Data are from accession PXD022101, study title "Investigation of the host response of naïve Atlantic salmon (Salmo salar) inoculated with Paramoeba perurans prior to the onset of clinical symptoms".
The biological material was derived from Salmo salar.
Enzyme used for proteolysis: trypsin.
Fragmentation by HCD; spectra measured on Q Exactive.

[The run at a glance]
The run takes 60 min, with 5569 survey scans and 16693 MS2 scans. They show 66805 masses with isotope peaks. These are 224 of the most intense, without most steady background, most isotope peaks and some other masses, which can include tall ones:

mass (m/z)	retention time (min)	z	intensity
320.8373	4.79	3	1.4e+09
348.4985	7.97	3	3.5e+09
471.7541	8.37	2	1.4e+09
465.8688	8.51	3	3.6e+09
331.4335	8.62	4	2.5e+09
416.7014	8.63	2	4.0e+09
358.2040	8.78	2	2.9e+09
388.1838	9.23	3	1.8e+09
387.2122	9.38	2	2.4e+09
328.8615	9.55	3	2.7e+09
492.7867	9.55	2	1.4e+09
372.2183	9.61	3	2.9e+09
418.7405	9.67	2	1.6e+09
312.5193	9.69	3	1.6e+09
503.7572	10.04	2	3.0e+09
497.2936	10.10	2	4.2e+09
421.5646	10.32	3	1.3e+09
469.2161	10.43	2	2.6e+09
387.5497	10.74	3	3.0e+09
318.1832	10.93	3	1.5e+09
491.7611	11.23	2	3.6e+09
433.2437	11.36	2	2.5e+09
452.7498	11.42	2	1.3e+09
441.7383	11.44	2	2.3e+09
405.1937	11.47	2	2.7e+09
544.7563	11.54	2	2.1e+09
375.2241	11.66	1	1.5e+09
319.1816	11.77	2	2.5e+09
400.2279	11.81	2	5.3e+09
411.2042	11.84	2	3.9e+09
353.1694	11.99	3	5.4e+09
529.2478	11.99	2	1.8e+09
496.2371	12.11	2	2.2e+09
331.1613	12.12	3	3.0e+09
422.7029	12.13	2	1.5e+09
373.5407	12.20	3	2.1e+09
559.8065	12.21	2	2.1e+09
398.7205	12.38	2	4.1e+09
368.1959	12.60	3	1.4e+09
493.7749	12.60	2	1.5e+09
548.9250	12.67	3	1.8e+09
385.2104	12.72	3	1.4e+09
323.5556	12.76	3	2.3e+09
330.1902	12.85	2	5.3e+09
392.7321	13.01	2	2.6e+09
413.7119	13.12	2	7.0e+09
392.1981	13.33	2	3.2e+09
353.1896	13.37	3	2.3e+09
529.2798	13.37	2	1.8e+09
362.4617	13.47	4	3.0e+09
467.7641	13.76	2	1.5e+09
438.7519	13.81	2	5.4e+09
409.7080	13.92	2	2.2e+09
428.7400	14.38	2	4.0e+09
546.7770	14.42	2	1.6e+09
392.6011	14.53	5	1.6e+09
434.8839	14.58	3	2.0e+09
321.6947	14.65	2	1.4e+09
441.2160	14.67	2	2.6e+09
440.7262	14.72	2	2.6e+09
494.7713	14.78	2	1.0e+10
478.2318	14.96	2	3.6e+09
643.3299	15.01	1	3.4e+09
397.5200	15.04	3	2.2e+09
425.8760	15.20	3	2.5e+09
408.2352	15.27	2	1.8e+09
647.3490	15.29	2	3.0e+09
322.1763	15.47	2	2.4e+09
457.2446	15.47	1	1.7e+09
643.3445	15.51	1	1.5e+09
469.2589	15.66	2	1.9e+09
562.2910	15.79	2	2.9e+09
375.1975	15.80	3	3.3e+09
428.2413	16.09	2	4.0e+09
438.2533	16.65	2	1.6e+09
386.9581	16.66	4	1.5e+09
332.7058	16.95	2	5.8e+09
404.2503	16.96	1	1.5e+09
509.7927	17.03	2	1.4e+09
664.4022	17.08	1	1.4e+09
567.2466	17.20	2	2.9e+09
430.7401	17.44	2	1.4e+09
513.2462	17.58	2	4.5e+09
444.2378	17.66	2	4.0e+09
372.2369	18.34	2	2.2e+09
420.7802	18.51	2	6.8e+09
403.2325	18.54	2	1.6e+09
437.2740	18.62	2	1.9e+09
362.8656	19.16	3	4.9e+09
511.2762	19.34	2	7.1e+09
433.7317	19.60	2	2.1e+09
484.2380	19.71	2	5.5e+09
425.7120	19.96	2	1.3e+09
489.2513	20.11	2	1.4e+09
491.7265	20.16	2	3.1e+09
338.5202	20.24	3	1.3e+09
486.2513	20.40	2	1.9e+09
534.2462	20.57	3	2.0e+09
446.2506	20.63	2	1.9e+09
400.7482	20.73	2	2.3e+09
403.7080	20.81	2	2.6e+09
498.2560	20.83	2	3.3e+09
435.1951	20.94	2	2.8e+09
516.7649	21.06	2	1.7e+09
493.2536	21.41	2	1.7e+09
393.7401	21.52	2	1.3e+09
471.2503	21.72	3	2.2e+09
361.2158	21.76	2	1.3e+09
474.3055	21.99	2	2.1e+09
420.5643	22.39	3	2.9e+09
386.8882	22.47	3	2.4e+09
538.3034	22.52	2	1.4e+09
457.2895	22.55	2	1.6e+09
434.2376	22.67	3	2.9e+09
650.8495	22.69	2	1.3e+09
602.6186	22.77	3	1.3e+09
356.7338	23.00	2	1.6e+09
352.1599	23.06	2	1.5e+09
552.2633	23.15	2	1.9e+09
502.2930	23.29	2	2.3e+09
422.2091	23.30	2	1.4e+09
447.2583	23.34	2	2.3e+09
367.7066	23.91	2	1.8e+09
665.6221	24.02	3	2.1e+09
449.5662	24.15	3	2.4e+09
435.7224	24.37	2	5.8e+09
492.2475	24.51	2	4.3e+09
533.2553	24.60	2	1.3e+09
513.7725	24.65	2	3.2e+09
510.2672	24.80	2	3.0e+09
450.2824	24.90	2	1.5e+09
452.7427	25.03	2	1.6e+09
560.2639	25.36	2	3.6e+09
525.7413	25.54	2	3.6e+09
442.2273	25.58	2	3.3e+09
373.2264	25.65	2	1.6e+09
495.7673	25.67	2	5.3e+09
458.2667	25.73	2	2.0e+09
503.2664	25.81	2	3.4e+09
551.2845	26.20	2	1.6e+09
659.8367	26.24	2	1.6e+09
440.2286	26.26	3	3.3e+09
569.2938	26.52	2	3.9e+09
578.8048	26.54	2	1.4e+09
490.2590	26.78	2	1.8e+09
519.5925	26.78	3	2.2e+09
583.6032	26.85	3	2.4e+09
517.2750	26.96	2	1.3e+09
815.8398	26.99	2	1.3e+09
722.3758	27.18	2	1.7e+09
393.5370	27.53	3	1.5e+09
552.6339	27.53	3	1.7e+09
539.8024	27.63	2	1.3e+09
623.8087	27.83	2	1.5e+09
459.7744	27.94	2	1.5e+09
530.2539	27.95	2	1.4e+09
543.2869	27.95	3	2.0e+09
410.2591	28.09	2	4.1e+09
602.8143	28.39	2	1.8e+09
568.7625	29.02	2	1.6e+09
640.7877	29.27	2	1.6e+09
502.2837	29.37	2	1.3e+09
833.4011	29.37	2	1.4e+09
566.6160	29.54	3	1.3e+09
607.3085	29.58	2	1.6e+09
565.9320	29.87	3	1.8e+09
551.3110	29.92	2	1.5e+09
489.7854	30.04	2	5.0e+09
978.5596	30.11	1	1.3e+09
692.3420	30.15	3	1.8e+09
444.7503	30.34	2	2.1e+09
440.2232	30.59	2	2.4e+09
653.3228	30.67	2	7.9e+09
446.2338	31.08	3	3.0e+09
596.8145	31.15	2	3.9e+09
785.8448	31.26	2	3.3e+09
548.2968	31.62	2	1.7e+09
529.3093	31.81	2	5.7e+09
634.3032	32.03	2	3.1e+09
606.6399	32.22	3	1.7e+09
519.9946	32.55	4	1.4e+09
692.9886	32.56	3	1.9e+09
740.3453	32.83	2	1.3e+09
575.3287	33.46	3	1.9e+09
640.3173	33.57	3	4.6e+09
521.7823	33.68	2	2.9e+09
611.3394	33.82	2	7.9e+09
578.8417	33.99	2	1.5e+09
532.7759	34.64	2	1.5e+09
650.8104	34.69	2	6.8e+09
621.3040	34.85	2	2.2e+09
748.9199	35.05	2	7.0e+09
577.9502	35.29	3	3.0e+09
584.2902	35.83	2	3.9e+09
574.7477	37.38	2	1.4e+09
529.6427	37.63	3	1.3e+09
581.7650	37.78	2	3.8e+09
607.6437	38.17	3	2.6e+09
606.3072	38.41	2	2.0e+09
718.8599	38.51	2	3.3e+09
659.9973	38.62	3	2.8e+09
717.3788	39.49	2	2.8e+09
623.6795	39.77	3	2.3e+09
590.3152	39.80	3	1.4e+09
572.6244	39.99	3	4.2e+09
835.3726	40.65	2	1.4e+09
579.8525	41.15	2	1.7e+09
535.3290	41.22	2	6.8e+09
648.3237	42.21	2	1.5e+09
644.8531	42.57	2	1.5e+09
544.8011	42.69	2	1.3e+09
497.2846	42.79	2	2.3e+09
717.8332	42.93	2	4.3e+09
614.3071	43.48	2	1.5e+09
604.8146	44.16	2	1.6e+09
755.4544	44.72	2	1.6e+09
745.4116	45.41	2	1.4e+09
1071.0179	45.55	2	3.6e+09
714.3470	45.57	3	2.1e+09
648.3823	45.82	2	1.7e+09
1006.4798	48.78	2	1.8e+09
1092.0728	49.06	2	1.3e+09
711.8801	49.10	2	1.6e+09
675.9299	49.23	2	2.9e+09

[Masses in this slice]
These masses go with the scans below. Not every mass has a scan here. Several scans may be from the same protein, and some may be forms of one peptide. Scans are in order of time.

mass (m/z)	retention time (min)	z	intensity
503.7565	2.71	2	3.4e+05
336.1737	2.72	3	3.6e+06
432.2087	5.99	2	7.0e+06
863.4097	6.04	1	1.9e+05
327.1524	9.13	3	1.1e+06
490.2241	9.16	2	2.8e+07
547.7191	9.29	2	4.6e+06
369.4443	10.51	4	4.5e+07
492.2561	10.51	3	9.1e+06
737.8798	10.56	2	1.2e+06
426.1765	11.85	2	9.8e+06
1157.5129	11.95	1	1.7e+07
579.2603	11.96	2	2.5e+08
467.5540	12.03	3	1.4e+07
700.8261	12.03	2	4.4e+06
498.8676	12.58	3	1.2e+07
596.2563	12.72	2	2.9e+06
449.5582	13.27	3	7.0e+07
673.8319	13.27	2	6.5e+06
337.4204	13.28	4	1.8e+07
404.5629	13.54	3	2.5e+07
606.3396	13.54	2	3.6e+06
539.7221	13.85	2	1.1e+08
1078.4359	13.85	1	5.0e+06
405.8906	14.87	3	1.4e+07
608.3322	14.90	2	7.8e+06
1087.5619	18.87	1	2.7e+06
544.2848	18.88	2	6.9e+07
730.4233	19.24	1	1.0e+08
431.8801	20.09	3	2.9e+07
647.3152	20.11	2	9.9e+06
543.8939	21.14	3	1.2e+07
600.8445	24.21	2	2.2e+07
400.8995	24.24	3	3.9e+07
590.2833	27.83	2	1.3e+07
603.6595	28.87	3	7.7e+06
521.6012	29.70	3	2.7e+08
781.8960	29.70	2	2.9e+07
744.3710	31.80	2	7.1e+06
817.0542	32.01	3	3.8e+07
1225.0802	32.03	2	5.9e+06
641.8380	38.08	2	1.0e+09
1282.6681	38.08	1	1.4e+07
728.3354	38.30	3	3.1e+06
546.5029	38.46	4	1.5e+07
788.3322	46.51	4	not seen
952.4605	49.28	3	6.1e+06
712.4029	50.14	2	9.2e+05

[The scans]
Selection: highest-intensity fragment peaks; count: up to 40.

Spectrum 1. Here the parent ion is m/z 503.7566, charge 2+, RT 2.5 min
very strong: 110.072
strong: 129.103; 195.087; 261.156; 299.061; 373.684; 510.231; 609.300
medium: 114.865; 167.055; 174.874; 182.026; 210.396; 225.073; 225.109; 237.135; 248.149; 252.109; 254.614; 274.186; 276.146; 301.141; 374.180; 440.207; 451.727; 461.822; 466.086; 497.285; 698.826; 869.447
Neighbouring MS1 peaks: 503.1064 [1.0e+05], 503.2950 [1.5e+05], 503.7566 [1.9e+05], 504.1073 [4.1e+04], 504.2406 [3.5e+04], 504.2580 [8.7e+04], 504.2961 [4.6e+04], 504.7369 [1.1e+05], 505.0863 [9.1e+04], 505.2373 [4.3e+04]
Likeliest peptide: HGVTDVHNK, almost certain
Identified fragments: Imm-H (110.07), y1-H2O (129.10), b2 (195.09), internal VH (237.14), internal HN (252.11), y2 (261.16), b3-H2O (276.15), b7 2+ (373.68), y4 (497.29), b5 (510.23), b6 (609.30), y8 (869.45)

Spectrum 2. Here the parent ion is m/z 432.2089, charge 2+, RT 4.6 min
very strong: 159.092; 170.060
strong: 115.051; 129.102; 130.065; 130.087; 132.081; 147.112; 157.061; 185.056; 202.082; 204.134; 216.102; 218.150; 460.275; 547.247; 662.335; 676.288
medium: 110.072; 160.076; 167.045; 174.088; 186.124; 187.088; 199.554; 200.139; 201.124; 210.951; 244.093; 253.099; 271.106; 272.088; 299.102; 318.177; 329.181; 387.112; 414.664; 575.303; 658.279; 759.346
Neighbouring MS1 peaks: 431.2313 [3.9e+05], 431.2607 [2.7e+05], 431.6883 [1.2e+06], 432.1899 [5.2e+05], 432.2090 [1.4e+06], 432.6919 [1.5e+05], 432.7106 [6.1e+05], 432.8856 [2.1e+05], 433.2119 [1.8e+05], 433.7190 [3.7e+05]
Likeliest peptide: SNSDLEAK, almost certain
Identified fragments: y1-H2O (129.10), y1-NH3 (130.09), y1 (147.11), a2 (174.09), b2-NH3 (185.06), y2-H2O (200.14), y2-NH3 (201.12), b2 (202.08), y2 (218.15), b3-H2O (271.11), b3-NH3 (272.09), y3-H2O (329.18), b4-NH3 (387.11), y4 (460.28), y5 (575.30), y6 (662.34), y7-NH3 (759.35)

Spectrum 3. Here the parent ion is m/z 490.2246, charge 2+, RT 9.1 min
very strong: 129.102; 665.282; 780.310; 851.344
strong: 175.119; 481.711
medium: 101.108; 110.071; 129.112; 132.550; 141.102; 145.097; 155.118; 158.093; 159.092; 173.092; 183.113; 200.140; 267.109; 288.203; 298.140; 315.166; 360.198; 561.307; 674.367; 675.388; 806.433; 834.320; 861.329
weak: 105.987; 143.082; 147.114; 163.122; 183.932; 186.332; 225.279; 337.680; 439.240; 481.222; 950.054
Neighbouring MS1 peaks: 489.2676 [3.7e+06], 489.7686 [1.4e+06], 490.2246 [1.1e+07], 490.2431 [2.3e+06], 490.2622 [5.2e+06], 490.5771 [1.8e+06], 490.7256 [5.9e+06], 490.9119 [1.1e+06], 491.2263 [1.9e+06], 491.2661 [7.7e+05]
Likeliest peptide: KADGSC[+57.0215]WR, almost certain
Identified fragments: a1 (101.11), Imm-R (129.11), y1-NH3 (158.09), Imm-W (159.09), y1 (175.12), b2-NH3 (183.11), b2 (200.14), b3-NH3 (298.14), b3 (315.17), precursor-H2O 2+ (481.22), precursor-NH3 2+ (481.71), y5 (665.28), y6 (780.31), y7-NH3 (834.32), y7 (851.34)

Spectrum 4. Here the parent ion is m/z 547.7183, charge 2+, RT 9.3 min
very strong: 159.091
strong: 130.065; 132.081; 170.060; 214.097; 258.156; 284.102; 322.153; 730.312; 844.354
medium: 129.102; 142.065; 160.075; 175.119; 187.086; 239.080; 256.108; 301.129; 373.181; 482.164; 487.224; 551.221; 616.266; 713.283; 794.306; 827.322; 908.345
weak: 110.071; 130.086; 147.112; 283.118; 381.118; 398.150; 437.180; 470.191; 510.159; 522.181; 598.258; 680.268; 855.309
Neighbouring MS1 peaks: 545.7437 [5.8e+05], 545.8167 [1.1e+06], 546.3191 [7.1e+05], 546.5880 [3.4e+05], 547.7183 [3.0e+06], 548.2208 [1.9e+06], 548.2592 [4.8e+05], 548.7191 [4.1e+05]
Likeliest peptide: WNNENDM[+15.9949]R, almost certain
Identified fragments: Imm-W (159.09), y1 (175.12), y2-CH4SO (258.16), b2-H2O (283.12), b2-NH3 (284.10), b2 (301.13), y2 (322.15), y3-CH4SO (373.18), b3-NH3 (398.15), y3 (437.18), y4-CH4SO (487.22), y4 (551.22), y5-CH4SO (616.27), y5 (680.27), y6-CH4SO (730.31), y6 (794.31), y7-CH4SO (844.35), y7 (908.35)

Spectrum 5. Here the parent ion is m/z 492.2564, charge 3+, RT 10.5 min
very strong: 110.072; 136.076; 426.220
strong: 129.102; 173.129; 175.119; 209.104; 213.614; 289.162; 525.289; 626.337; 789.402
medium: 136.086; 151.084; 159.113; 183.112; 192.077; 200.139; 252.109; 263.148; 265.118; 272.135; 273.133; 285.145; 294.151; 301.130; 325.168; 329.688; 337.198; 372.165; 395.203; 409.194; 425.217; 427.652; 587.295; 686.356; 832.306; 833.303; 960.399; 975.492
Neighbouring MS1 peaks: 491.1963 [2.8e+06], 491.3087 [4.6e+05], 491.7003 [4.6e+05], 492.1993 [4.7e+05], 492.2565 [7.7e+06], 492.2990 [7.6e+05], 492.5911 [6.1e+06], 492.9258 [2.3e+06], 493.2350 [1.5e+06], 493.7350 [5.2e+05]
Likeliest peptide: KAHYSVYTVHNR, almost certain
Identified fragments: Imm-H (110.07), Imm-Y (136.08), y1 (175.12), b2-NH3 (183.11), b2 (200.14), internal AH (209.10), y3 2+ (213.61), internal HN (252.11), y4 2+ (263.15), internal YT (265.12), y2-NH3 (272.14), internal HY-CO (273.13), b5-H2O 2+ (285.15), y2 (289.16), b5 2+ (294.15), internal HY (301.13), b3 (337.20), internal AHY (372.17), y6 2+ (395.20), y3-NH3 (409.19), b7 2+ (425.22), y3 (426.22), y4 (525.29), b5 (587.30), y5 (626.34), b6 (686.36), y6 (789.40), y8 (975.49)

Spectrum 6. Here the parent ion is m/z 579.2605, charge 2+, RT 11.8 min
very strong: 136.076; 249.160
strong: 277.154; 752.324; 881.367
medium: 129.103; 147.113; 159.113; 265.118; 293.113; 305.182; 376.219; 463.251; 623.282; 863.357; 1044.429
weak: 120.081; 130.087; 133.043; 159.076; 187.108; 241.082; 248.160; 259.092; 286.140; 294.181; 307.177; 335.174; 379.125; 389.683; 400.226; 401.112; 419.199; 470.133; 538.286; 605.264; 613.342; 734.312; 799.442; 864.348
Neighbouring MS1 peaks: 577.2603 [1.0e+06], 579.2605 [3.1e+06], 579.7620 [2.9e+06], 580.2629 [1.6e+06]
Likeliest peptide: LYEEC[+57.0215]SAGTK, almost certain
Identified fragments: y1-H2O (129.10), y1-NH3 (130.09), Imm-C(cam) (133.04), Imm-Y (136.08), y1 (147.11), internal SA (159.08), internal EE-H2O (241.08), y2 (248.16), a2 (249.16), internal EE (259.09), internal YE-CO (265.12), b2 (277.15), internal YE (293.11), y3 (305.18), y4 (376.22), y5 (463.25), y6 (623.28), y7-H2O (734.31), y7 (752.32), y8-H2O (863.36), y8 (881.37), y9 (1044.43)

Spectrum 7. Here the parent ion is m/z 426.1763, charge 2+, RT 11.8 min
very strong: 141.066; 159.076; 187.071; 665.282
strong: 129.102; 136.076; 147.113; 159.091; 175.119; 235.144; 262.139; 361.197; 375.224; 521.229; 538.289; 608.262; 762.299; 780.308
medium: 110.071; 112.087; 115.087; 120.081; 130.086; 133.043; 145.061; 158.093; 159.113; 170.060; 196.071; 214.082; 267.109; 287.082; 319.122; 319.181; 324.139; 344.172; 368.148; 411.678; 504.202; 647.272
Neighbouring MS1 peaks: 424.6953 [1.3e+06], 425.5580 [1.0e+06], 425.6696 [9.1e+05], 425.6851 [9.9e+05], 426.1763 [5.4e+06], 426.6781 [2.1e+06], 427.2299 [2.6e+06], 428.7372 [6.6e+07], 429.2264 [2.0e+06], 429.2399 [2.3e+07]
Compared with scan 3, the neutral mass is about 128.10 Da lighter. Shared peaks include that scan's y1, y5 and y6. Moved by the same mass: that scan's b3 to 187.07 (b2 here).
Likeliest peptide: ADGSC[+57.0215]WR, almost certain
Identified fragments: Imm-R-NH3 (112.09), Imm-C(cam) (133.04), internal GS (145.06), y1-NH3 (158.09), a2 (159.08), Imm-W (159.09), y1 (175.12), b2 (187.07), y5-H2O 2+ (324.14), y2-NH3 (344.17), y2 (361.20), y3-NH3 (504.20), y3 (521.23), y4 (608.26), y5-H2O (647.27), y5 (665.28), y6-H2O (762.30), y6 (780.31)

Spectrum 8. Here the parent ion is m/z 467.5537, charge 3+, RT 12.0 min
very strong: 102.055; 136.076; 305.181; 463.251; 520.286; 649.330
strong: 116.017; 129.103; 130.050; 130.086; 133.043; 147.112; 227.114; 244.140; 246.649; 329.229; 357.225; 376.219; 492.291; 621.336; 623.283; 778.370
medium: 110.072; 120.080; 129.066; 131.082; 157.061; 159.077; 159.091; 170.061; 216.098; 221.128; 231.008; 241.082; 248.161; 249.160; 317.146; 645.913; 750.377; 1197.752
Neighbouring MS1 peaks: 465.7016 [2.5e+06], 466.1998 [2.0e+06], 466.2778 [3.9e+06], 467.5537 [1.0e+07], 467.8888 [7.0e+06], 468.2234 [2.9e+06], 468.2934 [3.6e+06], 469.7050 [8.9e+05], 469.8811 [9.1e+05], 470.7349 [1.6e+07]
Relative to scan 6, the neutral mass is about 243.13 Da heavier. Recurring here: scan 6's y1, y2, y3, y4, y5 and y6. Shifted by that mass: scan 6's b2 to 520.29 (b4 here).
Likeliest peptide: SRLYEEC[+57.0215]SAGTK, almost certain
Identified fragments: Imm-E (102.06), internal AG (129.07), y1-H2O (129.10), y1-NH3 (130.09), internal SA-CO (131.08), Imm-C(cam) (133.04), Imm-Y (136.08), y1 (147.11), internal SA (159.08), internal SAG (216.10), b2-NH3 (227.11), b2 (244.14), y2 (248.16), y3 (305.18), internal SAGT (317.15), a3 (329.23), b3 (357.23), y4 (376.22), y5 (463.25), a4 (492.29), b4 (520.29), a5 (621.34), y6 (623.28), b5 (649.33), a6 (750.38), b6 (778.37)

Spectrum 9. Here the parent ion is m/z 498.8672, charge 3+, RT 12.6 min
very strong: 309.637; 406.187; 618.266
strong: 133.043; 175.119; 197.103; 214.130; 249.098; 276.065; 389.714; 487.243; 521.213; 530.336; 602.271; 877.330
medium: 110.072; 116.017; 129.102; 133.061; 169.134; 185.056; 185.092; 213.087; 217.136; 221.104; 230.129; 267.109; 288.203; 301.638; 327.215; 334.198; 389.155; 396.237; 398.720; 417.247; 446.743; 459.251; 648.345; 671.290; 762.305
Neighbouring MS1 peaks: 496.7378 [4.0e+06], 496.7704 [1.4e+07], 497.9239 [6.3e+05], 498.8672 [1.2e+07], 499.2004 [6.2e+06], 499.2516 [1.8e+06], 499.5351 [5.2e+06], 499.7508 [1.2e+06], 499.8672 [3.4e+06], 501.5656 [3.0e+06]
Likeliest peptide: GRLC[+57.0215]DC[+57.0215]DPDC[+57.0215]AR, almost certain
Identified fragments: Imm-C(cam) (133.04), y1 (175.12), internal DP-CO (185.09), b2-NH3 (197.10), internal DP (213.09), b2 (214.13), internal C[+57.0215]D (276.07), b5 2+ (301.64), y5 2+ (309.64), b3 (327.22), y3 (406.19), a4 (459.25), b4 (487.24), y4 (521.21), b5 (602.27), y5 (618.27), b6 (762.31), b7 (877.33)

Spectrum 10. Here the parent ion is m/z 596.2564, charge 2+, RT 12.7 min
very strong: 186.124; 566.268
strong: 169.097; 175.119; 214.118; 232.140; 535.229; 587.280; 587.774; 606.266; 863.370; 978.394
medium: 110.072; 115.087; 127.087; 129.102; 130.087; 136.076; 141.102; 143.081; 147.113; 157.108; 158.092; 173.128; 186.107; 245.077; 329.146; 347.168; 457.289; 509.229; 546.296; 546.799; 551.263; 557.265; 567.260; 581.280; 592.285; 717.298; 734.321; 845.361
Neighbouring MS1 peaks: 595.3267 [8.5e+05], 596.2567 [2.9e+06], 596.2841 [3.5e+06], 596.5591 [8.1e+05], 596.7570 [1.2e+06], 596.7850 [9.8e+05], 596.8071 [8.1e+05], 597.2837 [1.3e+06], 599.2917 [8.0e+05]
Likeliest peptide: NVDEQAGMDGR, almost certain
Identified fragments: y1-H2O (157.11), y1-NH3 (158.09), y1 (175.12), a2 (186.12), b2 (214.12), y2 (232.14), internal DE (245.08), b3 (329.15), y3 (347.17), y5 (535.23), y6 (606.27), y7-NH3 (717.30), y7 (734.32), y8 (863.37), y9 (978.39)

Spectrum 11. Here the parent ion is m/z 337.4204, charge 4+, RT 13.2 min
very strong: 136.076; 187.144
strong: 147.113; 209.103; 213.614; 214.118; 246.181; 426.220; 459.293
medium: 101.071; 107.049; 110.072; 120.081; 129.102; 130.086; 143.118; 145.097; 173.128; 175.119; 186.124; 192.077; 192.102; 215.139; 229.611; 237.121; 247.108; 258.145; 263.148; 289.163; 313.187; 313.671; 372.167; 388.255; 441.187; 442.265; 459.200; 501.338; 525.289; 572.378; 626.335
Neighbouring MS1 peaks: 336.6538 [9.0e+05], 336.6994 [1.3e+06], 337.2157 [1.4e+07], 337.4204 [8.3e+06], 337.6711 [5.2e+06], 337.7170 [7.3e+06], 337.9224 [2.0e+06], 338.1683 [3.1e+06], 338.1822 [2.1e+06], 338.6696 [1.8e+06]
Against scan 5, this peptide measures about 128.09 Da lighter. Recurring here: that scan's y1, y2, y3, y3 2+, y4, y4 2+ and y5. Shifted by that mass: scan 5's b3 to 209.10 (b2 here), b5 to 459.20 (b4 here).
Likeliest peptide: AHYSVYTVHNR, almost certain
Identified fragments: Imm-H (110.07), Imm-Y (136.08), y1 (175.12), b2 (209.10), y3 2+ (213.61), y4 2+ (263.15), y2 (289.16), y5 2+ (313.67), b3 (372.17), y3 (426.22), b4-H2O (441.19), b4 (459.20), y4 (525.29), y5 (626.34)

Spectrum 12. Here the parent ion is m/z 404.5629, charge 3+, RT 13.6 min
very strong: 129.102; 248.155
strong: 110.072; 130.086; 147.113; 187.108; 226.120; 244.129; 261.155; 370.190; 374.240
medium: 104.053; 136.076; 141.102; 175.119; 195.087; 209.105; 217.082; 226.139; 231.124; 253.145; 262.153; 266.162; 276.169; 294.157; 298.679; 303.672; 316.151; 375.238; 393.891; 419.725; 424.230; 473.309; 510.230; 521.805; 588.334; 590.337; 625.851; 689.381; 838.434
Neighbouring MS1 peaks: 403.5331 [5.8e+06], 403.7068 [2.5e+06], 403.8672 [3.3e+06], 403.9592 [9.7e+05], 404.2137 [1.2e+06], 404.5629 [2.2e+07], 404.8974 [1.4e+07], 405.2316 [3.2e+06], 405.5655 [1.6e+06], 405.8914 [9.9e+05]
Likeliest peptide: TKHGVTDVLNK, almost certain
Identified fragments: Imm-H (110.07), y1-H2O (129.10), y1-NH3 (130.09), y1 (147.11), y2-NH3 (244.13), b5-H2O 2+ (253.15), y2 (261.16), b5 2+ (262.15), internal HGV (294.16), b6-H2O 2+ (303.67), internal VTD (316.15), b7 2+ (370.19), y3 (374.24), b8 2+ (419.73), b4 (424.23), y4 (473.31), y5 (588.33), y6 (689.38), b8 (838.43)

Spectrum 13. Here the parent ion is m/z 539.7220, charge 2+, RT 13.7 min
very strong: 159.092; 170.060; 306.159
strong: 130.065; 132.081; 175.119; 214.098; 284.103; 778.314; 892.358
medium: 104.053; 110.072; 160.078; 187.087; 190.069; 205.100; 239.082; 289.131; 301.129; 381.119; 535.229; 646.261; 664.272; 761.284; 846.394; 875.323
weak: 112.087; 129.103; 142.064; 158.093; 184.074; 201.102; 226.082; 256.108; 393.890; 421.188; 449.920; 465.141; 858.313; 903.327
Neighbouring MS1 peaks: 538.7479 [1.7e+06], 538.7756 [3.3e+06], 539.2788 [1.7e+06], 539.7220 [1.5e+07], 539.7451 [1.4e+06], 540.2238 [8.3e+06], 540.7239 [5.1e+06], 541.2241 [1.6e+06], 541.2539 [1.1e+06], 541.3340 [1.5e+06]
Compared with scan 4, the neutral mass is about 15.99 Da lighter. Shared peaks include that scan's b2 and y1. Shifted by that mass: scan 4's y2 to 306.16, y3 to 421.19, y4 to 535.23, y5 to 664.27, y6 to 778.31.
Likeliest peptide: WNNENDMR, almost certain
Identified fragments: Imm-M (104.05), Imm-R-NH3 (112.09), y1-NH3 (158.09), Imm-W (159.09), y1 (175.12), b2-NH3 (284.10), y2-NH3 (289.13), b2 (301.13), y2 (306.16), y3 (421.19), y4 (535.23), y5-H2O (646.26), y5 (664.27), y6-NH3 (761.28), y6 (778.31), y7-NH3 (875.32), y7 (892.36)

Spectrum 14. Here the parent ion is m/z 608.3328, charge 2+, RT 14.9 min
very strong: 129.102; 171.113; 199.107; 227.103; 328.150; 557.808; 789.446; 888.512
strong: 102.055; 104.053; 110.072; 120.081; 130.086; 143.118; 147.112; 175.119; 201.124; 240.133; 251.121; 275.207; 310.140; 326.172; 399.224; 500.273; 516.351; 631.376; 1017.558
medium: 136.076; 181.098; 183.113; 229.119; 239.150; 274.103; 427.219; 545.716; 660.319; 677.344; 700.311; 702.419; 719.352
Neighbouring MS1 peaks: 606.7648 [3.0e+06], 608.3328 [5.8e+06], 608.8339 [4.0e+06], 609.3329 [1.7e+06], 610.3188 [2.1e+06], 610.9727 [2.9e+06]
Likeliest peptide: TPEVSADLQKK, almost certain
Identified fragments: Imm-E (102.06), y1-H2O (129.10), y1-NH3 (130.09), y1 (147.11), a2 (171.11), b2-H2O (181.10), b2 (199.11), internal EV-CO (201.12), internal PE (227.10), internal EV (229.12), internal SAD (274.10), y2 (275.21), b3-H2O (310.14), internal PEV (326.17), b3 (328.15), a4 (399.22), b4 (427.22), y9-H2O 2+ (500.27), y4 (516.35), y10 2+ (557.81), y5 (631.38), b7 (700.31), y6 (702.42), y7 (789.45), y8 (888.51), y9 (1017.56)

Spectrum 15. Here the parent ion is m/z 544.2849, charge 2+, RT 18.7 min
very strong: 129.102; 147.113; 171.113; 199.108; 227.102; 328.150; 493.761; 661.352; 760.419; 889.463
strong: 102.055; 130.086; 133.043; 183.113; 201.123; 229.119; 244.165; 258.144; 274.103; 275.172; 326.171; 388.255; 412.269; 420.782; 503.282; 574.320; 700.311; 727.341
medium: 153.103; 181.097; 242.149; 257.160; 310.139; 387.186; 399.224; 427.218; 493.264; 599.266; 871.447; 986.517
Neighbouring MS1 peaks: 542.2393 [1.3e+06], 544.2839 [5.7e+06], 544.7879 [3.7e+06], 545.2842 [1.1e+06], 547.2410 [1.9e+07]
Against scan 14, the neutral mass is about 128.10 Da lighter. Recurring here: scan 14's b2, b3, b4, b7 and y1. Shifted by that mass: scan 14's y4 to 388.26 (y3 here), y5 to 503.28 (y4 here), y6 to 574.32 (y5 here), y7 to 661.35 (y6 here), y8 to 760.42 (y7 here).
Likeliest peptide: TPEVSADLQK, almost certain
Identified fragments: Imm-E (102.06), y1-H2O (129.10), y1-NH3 (130.09), y1 (147.11), a2 (171.11), b2-H2O (181.10), b2 (199.11), internal EV-CO (201.12), internal PE (227.10), internal EV (229.12), internal LQ (242.15), y2-H2O (257.16), y2-NH3 (258.14), internal SAD (274.10), y2 (275.17), b3-H2O (310.14), internal PEV (326.17), b3 (328.15), internal EVSA (387.19), y3 (388.26), a4 (399.22), b4 (427.22), y9 2+ (493.76), y4 (503.28), y5 (574.32), internal PEVSAD (599.27), y6 (661.35), b7 (700.31), y7 (760.42), y8-H2O (871.45), y8 (889.46), y9 (986.52)

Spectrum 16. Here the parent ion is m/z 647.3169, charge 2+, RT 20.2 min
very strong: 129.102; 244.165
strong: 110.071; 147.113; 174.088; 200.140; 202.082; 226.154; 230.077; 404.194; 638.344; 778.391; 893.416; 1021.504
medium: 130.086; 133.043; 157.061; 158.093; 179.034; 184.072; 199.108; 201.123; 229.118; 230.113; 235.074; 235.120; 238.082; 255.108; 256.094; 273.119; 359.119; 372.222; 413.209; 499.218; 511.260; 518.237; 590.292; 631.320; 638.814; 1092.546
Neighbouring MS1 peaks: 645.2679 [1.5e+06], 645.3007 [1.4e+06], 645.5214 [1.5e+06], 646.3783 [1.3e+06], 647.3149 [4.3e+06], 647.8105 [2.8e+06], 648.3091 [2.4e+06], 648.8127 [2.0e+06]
Likeliest peptide: NSAKDFLNC[+57.0215]PK, almost certain
Identified fragments: y1-H2O (129.10), y1-NH3 (130.09), Imm-C(cam) (133.04), y1 (147.11), a2 (174.09), b2-H2O (184.07), internal AK (200.14), b2 (202.08), y2-H2O (226.15), y2 (244.17), b3-H2O (255.11), b3-NH3 (256.09), b3 (273.12), y3 (404.19), b5-NH3 (499.22), y8 2+ (511.26), y4 (518.24), y10 2+ (590.29), y5 (631.32), y6 (778.39), y7 (893.42), y8 (1021.50), y9 (1092.55)

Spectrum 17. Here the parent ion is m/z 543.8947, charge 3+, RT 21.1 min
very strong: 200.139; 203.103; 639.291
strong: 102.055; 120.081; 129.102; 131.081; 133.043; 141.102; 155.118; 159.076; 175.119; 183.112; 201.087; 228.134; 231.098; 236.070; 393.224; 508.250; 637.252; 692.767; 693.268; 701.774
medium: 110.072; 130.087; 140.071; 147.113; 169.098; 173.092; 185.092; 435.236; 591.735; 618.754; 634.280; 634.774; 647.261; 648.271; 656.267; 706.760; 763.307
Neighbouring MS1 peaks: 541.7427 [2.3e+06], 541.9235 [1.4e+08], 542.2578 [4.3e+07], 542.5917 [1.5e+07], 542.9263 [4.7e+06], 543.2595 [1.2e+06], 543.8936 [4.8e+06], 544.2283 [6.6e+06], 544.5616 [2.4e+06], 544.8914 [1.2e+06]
Likeliest peptide: NIEGQKENAC[+57.0215]LVC[+57.0215]G + a calcium ion in place of two protons (+37.947 Da) (site open), about even
Identified fragments: Imm-E (102.06), Imm-C(cam) (133.04), a2 (200.14), b2 (228.13), y2 (236.07), b10 2+ (591.74), y11 2+ (637.25), b11 2+ (648.27), y12-H2O 2+ (692.77), y12-H2O 2+ 13C (693.27), y12 2+ (701.77)

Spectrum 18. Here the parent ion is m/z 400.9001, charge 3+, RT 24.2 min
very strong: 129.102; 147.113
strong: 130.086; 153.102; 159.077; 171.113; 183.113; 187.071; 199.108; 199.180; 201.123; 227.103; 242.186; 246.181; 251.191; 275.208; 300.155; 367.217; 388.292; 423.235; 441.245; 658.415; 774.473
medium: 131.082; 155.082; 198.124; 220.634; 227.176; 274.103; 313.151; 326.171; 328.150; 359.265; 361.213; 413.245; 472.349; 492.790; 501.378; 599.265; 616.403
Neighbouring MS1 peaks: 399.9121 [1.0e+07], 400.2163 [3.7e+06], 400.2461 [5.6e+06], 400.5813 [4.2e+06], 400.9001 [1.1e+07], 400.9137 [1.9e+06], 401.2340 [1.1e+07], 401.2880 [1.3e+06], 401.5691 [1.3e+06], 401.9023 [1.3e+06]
Likeliest peptide: TPEVSADLLKK, almost certain
Identified fragments: y1-H2O (129.10), y1-NH3 (130.09), y1 (147.11), a2 (171.11), b2 (199.11), y4 2+ (251.19), internal SAD (274.10), y2 (275.21), a3 (300.16), internal PEV (326.17), b3 (328.15), y10 3+ (367.22), y3 (388.29), y9-H2O 2+ (492.79), y4 (501.38), internal PEVSAD (599.27), y5 (616.40), y7 (774.47)

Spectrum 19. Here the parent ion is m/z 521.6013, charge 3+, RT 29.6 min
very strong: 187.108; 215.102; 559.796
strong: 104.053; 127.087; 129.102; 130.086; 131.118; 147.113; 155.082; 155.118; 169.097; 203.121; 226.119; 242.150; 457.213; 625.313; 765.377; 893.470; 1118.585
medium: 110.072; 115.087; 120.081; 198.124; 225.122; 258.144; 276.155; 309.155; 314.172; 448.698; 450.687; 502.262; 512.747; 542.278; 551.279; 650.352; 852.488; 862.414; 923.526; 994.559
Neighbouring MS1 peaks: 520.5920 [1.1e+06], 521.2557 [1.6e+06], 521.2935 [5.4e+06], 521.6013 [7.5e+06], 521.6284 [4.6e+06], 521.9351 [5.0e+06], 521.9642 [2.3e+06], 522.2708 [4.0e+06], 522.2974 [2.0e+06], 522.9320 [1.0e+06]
Likeliest peptide: VDVMPQKDFNLEK, almost certain
Identified fragments: Imm-M (104.05), Imm-F (120.08), y1-H2O (129.10), y1-NH3 (130.09), y1 (147.11), a2 (187.11), internal PQ-CO (198.12), b2 (215.10), internal PQ (226.12), y2-H2O (258.14), y2 (276.16), b3 (314.17), y8-H2O 2+ (502.26), y9-NH3 2+ (551.28), y9 2+ (559.80), y10 2+ (625.31), y5 (650.35), y6 (765.38), y7 (893.47), y9 (1118.59)

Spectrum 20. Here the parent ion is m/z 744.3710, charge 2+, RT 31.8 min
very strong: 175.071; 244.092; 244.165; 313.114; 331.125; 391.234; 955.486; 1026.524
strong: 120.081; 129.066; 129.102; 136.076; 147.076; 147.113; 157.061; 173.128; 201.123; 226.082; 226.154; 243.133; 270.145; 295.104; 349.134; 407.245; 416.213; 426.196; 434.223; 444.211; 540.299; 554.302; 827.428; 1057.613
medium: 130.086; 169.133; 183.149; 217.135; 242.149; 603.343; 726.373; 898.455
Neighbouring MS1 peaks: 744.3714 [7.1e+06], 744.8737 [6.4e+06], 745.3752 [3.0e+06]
Likeliest peptide: SSSSIAGATTAYFPK, almost certain
Identified fragments: Imm-F (120.08), internal AG (129.07), y1-H2O (129.10), y1-NH3 (130.09), Imm-Y (136.08), a2 (147.08), y1 (147.11), b2-H2O (157.06), internal SI-CO (173.13), b2 (175.07), internal SI (201.12), y2-H2O (226.15), internal IAG (242.15), b3-H2O (244.09), y2 (244.17), b4-H2O (331.13), b4 (349.13), y3 (391.23), b5-H2O (444.21), y4 (554.30), y7 (827.43), y9 (955.49), y10 (1026.52)

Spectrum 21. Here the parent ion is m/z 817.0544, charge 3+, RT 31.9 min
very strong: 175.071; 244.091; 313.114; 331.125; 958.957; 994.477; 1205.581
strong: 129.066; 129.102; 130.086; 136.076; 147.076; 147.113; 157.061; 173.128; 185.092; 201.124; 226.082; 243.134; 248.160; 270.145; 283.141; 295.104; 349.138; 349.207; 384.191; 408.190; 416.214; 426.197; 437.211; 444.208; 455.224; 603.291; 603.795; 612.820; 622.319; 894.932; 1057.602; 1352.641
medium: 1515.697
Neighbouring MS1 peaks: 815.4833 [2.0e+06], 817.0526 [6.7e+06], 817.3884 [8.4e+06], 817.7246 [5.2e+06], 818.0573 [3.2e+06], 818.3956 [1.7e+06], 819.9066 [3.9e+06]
Compared with scan 20, this peptide measures about 961.41 Da heavier. The peaks in common include scan 20's b2, b4 and y1. Shifted by that mass: that scan's y2 to 1205.58 (y10 here), y3 to 1352.64 (y11 here), y4 to 1515.70 (y12 here).
Likeliest peptide: SSSSIAGATTAYFPKDQDC[+57.0215]LTTK, almost certain
Identified fragments: internal AG (129.07), y1-H2O (129.10), y1-NH3 (130.09), Imm-Y (136.08), a2 (147.08), y1 (147.11), b2-H2O (157.06), internal SI-CO (173.13), b2 (175.07), internal SI (201.12), b3-H2O (244.09), y2 (248.16), b4-H2O (331.13), b4 (349.14), y3 (349.21), internal YFP (408.19), b5-H2O (444.21), y10 2+ (603.29), y10 2+ 13C (603.80), y5 (622.32), y15 2+ (894.93), y17 2+ (958.96), y18 2+ (994.48), y10 (1205.58), y11 (1352.64), y12 (1515.70)

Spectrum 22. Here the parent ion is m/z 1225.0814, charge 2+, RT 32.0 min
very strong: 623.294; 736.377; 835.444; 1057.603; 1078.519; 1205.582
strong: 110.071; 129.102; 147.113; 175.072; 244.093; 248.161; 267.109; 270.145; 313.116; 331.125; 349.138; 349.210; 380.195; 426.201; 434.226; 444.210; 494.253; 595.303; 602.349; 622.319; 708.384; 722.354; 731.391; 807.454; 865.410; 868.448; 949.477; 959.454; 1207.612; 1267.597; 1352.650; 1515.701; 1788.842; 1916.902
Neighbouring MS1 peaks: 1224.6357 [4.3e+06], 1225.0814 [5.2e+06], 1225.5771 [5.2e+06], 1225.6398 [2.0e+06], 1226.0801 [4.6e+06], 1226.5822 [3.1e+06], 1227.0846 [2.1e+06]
Same neutral mass as scan 21, in a different charge state and at about the same time. Recurring here: scan 21's b4, y1, y2, y3, y5, y10, y11 and y12.
Likeliest peptide: SSSSIAGATTAYFPKDQDC[+57.0215]LTTK, almost certain
Identified fragments: y1-H2O (129.10), y1 (147.11), b2 (175.07), b3-H2O (244.09), y2 (248.16), b4-H2O (331.13), b4 (349.14), y3 (349.21), b5-H2O (444.21), y5 (622.32), y7 (865.41), y10 (1205.58), y11 (1352.65), y12 (1515.70), y15 (1788.84), y17 (1916.90)

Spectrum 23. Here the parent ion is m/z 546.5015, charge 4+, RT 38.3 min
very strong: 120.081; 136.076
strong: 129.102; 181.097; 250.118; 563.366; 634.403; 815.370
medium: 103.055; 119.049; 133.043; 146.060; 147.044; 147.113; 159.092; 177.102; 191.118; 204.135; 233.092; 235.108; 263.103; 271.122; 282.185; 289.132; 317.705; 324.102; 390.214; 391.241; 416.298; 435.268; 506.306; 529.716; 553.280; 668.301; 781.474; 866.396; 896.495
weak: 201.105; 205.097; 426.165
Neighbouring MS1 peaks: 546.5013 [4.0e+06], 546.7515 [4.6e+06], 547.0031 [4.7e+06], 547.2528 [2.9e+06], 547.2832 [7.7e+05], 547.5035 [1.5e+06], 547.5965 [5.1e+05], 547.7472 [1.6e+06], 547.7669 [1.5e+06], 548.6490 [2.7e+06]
Likeliest peptide: YC[+57.0215]KPMC[+57.0215]NEGFDFAFLRK, almost certain
Identified fragments: Imm-F (120.08), y1-H2O (129.10), Imm-C(cam) (133.04), Imm-Y (136.08), y1 (147.11), internal GF-CO (177.10), internal GF (205.10), internal FD-CO (235.11), internal FD (263.10), y4 2+ (282.19), internal C[+57.0215]K (289.13), y5 2+ (317.71), b2 (324.10), y6 2+ (391.24), y3 (416.30), y4 (563.37), y5 (634.40), y6 (781.47), y14 2+ (866.40), y7 (896.50)

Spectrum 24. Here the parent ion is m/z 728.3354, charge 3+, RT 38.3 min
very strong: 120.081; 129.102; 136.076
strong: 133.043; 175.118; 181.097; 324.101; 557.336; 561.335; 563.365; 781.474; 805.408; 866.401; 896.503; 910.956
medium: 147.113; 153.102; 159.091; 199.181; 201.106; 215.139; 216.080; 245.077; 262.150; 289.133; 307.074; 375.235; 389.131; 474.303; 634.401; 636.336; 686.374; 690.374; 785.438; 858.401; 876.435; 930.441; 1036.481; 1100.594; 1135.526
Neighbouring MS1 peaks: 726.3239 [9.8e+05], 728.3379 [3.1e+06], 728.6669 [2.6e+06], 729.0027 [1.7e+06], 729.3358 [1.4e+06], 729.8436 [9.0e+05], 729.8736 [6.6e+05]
Same neutral mass as scan 23, in a different charge state and at about the same time. Recurring here: that scan's b2, y1, y4, y5, y6, y7 and y14 2+.
Likeliest peptide: YC[+57.0215]KPMC[+57.0215]NEGFDFAFLRK, almost certain
Identified fragments: Imm-F (120.08), y1-H2O (129.10), Imm-C(cam) (133.04), Imm-Y (136.08), y1 (147.11), internal C[+57.0215]K (289.13), b2 (324.10), internal PMC[+57.0215] (389.13), y4 (563.37), y5 (634.40), y6 (781.47), y14 2+ (866.40), y7 (896.50), y15 2+ (930.44), y9 (1100.59)

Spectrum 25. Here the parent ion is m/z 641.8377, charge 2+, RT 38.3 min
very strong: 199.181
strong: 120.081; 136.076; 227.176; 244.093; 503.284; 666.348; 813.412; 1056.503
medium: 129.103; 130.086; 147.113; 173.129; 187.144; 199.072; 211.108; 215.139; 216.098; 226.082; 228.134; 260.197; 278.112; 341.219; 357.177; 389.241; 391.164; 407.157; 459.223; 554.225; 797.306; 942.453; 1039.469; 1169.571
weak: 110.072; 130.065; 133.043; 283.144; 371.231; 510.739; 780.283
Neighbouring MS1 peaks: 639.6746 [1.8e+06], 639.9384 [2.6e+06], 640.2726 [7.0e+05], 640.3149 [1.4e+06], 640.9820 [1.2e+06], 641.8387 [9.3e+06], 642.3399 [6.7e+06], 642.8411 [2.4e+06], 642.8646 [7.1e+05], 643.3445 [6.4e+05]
Likeliest peptide: ILNEFYNELK, almost certain
Identified fragments: Imm-F (120.08), y1-H2O (129.10), y1-NH3 (130.09), Imm-Y (136.08), y1 (147.11), a2 (199.18), internal NE-CO (216.10), internal NE-H2O (226.08), b2 (227.18), internal LN (228.13), internal NE (244.09), y2 (260.20), internal YN (278.11), b3 (341.22), internal LNE (357.18), y3-H2O (371.23), y3 (389.24), internal NEF (391.16), internal YNE (407.16), y4 (503.28), internal NEFY (554.23), y5 (666.35), y6 (813.41), y7 (942.45), y8-NH3 (1039.47), y8 (1056.50), y9 (1169.57)

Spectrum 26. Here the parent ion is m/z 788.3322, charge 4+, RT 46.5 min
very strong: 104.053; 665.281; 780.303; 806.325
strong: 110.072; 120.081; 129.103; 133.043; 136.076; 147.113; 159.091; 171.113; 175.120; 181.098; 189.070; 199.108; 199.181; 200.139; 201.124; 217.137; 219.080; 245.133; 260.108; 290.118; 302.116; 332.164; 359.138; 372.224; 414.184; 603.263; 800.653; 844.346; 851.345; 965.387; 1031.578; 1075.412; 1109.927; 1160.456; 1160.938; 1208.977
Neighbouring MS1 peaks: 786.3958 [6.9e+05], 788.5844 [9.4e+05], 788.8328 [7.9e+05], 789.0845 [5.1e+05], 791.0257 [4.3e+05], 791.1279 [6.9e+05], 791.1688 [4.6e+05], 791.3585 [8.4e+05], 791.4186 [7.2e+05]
Likeliest peptide: MGTSMLLPTAGGDLEISC[+57.0215]ANQNADGSC[+57.0215]WR and a calcium ion in place of two protons (+37.947 Da), position not fixed by the fragments, about even
Identified fragments: Imm-M (104.05), Imm-C(cam) (133.04), Imm-W (159.09), internal PT-CO (171.11), y1 (175.12), internal PT-H2O (181.10), b2 (189.07), internal PT (199.11), internal IS (201.12), internal ML-CO (217.14), internal SM (219.08), internal ML (245.13), b3 (290.12), internal SML (332.16), b4-H2O (359.14), b6-H2O (603.26), y5 (665.28), y6 (780.30), y7 (851.35), y8 (965.39), y20 2+ (1109.93), y21 2+ (1160.46), y22 2+ (1208.98)

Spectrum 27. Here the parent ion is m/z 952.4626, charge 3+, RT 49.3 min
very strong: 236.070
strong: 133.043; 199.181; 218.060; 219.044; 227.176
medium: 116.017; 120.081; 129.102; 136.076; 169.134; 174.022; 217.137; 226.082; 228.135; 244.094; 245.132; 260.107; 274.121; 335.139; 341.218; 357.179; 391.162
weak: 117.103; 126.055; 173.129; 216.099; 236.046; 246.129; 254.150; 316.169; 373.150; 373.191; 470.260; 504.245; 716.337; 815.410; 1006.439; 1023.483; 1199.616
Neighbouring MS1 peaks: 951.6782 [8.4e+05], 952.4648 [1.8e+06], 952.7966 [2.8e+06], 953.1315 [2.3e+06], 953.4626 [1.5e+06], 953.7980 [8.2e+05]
Likeliest peptide: ILNEFYNELKNIEGQKENAC[+57.0215]LVC[+57.0215]G, highly likely
Identified fragments: Imm-F (120.08), Imm-C(cam) (133.04), Imm-Y (136.08), a2 (199.18), internal NE-CO (216.10), y2-H2O (218.06), internal NE-H2O (226.08), b2 (227.18), internal LN (228.14), y2 (236.07), internal NE (244.09), internal C[+57.0215]L-CO (246.13), internal VC[+57.0215] (260.11), internal C[+57.0215]L (274.12), y3 (335.14), b3 (341.22), internal LNE (357.18), internal NEF-H2O (373.15), internal C[+57.0215]LV (373.19), internal NEF (391.16), b4 (470.26), internal LNEF (504.25), b8 (1023.48)

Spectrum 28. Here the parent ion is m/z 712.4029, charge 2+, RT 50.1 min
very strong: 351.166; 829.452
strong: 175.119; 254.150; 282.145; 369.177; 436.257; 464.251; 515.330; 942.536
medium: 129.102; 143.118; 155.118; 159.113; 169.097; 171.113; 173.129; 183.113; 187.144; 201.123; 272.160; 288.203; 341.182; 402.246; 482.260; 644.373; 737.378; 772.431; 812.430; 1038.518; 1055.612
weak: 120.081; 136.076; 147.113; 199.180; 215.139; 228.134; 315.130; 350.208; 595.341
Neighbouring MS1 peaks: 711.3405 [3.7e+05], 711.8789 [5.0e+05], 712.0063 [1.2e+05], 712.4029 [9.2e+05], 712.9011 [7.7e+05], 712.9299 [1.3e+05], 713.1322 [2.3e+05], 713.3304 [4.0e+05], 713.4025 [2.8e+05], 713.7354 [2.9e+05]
Likeliest peptide: [-17.0265]-QAVSLLGQEINIR, highly likely
Identified fragments: internal AV-CO (143.12), internal AV (171.11), internal SL-CO (173.13), y1 (175.12), internal SL-H2O (183.11), internal SL (201.12), internal IN (228.13), a3 (254.15), b3 (282.15), y2 (288.20), internal GQE (315.13), a4 (341.18), b4-H2O (351.17), b4 (369.18), y3 (402.25), b5-H2O (464.25), b5 (482.26), y4 (515.33), b6 (595.34), y5 (644.37), y6 (772.43), y7-NH3 (812.43), y7 (829.45), y8 (942.54), y9 (1055.61)

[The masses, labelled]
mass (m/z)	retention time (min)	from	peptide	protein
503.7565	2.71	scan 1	HGVTDVHNK	a variant or close relative of Lipocalin (A0A1S3QB59)
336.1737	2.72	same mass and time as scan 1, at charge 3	HGVTDVHNK	a variant or close relative of Lipocalin (A0A1S3QB59)
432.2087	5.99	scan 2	SNSDLEAK	Uncharacterized protein si:ch1073-126c3.2 (A0A1S3SDM0)
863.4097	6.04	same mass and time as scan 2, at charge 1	SNSDLEAK	Uncharacterized protein si:ch1073-126c3.2 (A0A1S3SDM0)
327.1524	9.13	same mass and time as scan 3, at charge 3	KADGSC[+57.0215]WR	a variant or close relative of Lipocalin (A0A1S3QB59)
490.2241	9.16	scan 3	KADGSC[+57.0215]WR	a variant or close relative of Lipocalin (A0A1S3QB59)
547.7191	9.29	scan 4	WNNENDM[+15.9949]R	Lipocalin (A0A1S3QB59)
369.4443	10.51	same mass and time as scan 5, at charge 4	KAHYSVYTVHNR	Proteoglycan 4 isoform X1 (A0A1S3PA95)
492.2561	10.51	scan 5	KAHYSVYTVHNR	Proteoglycan 4 isoform X1 (A0A1S3PA95)
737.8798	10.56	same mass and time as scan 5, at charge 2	KAHYSVYTVHNR	Proteoglycan 4 isoform X1 (A0A1S3PA95)
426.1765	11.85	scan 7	ADGSC[+57.0215]WR	Lipocalin (A0A1S3QB59)
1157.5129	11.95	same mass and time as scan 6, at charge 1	LYEEC[+57.0215]SAGTK	Uncharacterized protein si:ch1073-126c3.2 (A0A1S3SDM0)
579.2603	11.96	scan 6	LYEEC[+57.0215]SAGTK	Uncharacterized protein si:ch1073-126c3.2 (A0A1S3SDM0)
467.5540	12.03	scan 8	SRLYEEC[+57.0215]SAGTK	Uncharacterized protein si:ch1073-126c3.2 (A0A1S3SDM0)
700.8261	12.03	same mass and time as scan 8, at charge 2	SRLYEEC[+57.0215]SAGTK	Uncharacterized protein si:ch1073-126c3.2 (A0A1S3SDM0)
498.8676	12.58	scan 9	GRLC[+57.0215]DC[+57.0215]DPDC[+57.0215]AR	Proteoglycan 4 isoform X1 (A0A1S3PA95)
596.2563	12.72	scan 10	NVDEQAGMDGR	Fast myotomal muscle troponin-I (O13093)
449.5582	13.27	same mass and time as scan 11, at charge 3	AHYSVYTVHNR	Proteoglycan 4 isoform X1 (A0A1S3PA95)
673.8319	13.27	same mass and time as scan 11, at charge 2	AHYSVYTVHNR	Proteoglycan 4 isoform X1 (A0A1S3PA95)
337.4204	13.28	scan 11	AHYSVYTVHNR	Proteoglycan 4 isoform X1 (A0A1S3PA95)
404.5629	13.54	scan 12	TKHGVTDVLNK	Lipocalin (A0A1S3QB59)
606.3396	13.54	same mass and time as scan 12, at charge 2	TKHGVTDVLNK	Lipocalin (A0A1S3QB59)
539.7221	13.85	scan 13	WNNENDMR	Lipocalin (A0A1S3QB59)
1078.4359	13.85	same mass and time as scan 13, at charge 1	WNNENDMR	Lipocalin (A0A1S3QB59)
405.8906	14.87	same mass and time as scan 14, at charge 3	TPEVSADLQKK	Lipocalin (A0A1S3QB59)
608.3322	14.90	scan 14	TPEVSADLQKK	Lipocalin (A0A1S3QB59)
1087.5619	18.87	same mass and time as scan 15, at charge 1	TPEVSADLQK	Lipocalin (A0A1S3QB59)
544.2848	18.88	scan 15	TPEVSADLQK	Lipocalin (A0A1S3QB59)
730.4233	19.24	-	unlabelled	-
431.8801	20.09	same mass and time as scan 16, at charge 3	NSAKDFLNC[+57.0215]PK	Proteoglycan 4 isoform X1 (A0A1S3PA95)
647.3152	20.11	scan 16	NSAKDFLNC[+57.0215]PK	Proteoglycan 4 isoform X1 (A0A1S3PA95)
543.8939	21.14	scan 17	NIEGQKENAC[+57.0215]LVC[+57.0215]G plus a calcium ion in place of two protons (+37.947 Da), site not determined (only a guess)	Uncharacterized protein si:ch1073-126c3.2 (A0A1S3SDM0), if the peptide is right
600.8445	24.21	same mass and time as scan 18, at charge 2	TPEVSADLLKK	a variant or close relative of Lipocalin (A0A1S3QB59)
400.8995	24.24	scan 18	TPEVSADLLKK	a variant or close relative of Lipocalin (A0A1S3QB59)
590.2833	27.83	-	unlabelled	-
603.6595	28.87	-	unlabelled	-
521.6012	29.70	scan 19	VDVMPQKDFNLEK	Lipocalin (A0A1S3QB59)
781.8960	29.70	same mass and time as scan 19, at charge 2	VDVMPQKDFNLEK	Lipocalin (A0A1S3QB59)
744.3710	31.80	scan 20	SSSSIAGATTAYFPK	Uncharacterized protein si:ch1073-126c3.2 (A0A1S3SDM0)
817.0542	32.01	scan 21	SSSSIAGATTAYFPKDQDC[+57.0215]LTTK	Uncharacterized protein si:ch1073-126c3.2 (A0A1S3SDM0)
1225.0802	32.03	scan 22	SSSSIAGATTAYFPKDQDC[+57.0215]LTTK	Uncharacterized protein si:ch1073-126c3.2 (A0A1S3SDM0)
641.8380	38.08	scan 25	ILNEFYNELK	Uncharacterized protein si:ch1073-126c3.2 (A0A1S3SDM0)
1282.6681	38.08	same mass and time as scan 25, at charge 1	ILNEFYNELK	Uncharacterized protein si:ch1073-126c3.2 (A0A1S3SDM0)
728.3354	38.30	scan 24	YC[+57.0215]KPMC[+57.0215]NEGFDFAFLRK	Uncharacterized protein si:ch1073-126c3.2 (A0A1S3SDM0)
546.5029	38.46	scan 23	YC[+57.0215]KPMC[+57.0215]NEGFDFAFLRK	Uncharacterized protein si:ch1073-126c3.2 (A0A1S3SDM0)
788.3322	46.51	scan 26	MGTSMLLPTAGGDLEISC[+57.0215]ANQNADGSC[+57.0215]WR with a calcium ion in place of two protons (+37.947 Da); the site is not settled (only a guess)	Lipocalin (A0A1S3QB59), if the peptide is right
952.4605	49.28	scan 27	ILNEFYNELKNIEGQKENAC[+57.0215]LVC[+57.0215]G	Uncharacterized protein si:ch1073-126c3.2 (A0A1S3SDM0)
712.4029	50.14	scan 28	[-17.0265]-QAVSLLGQEINIR	Proteoglycan 4 isoform X1 (A0A1S3PA95)

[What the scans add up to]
- Scans 1, 3, 4, 7, 12, 13, 14, 15, 18 and 19: 9 peptides of Lipocalin (LOC106590529, A0A1S3QB59) or of its close relatives. Scan 26 may belong here too.
- Scans 2, 6, 8, 20, 21, 22, 23, 24, 25 and 27: 8 peptides of Uncharacterized protein si:ch1073-126c3.2 (si:ch1073-126c3.2, A0A1S3SDM0). These scans cover residues 119-147 and 166-220 of its 220 residues. Scan 17 may belong here too.
- Scans 5, 9, 11, 16 and 28: 5 peptides of Proteoglycan 4 isoform X1 (LOC106584136, A0A1S3PA95). These scans cover residues 75-86, 652-663, 667-679 and 738-748 of its 756 residues.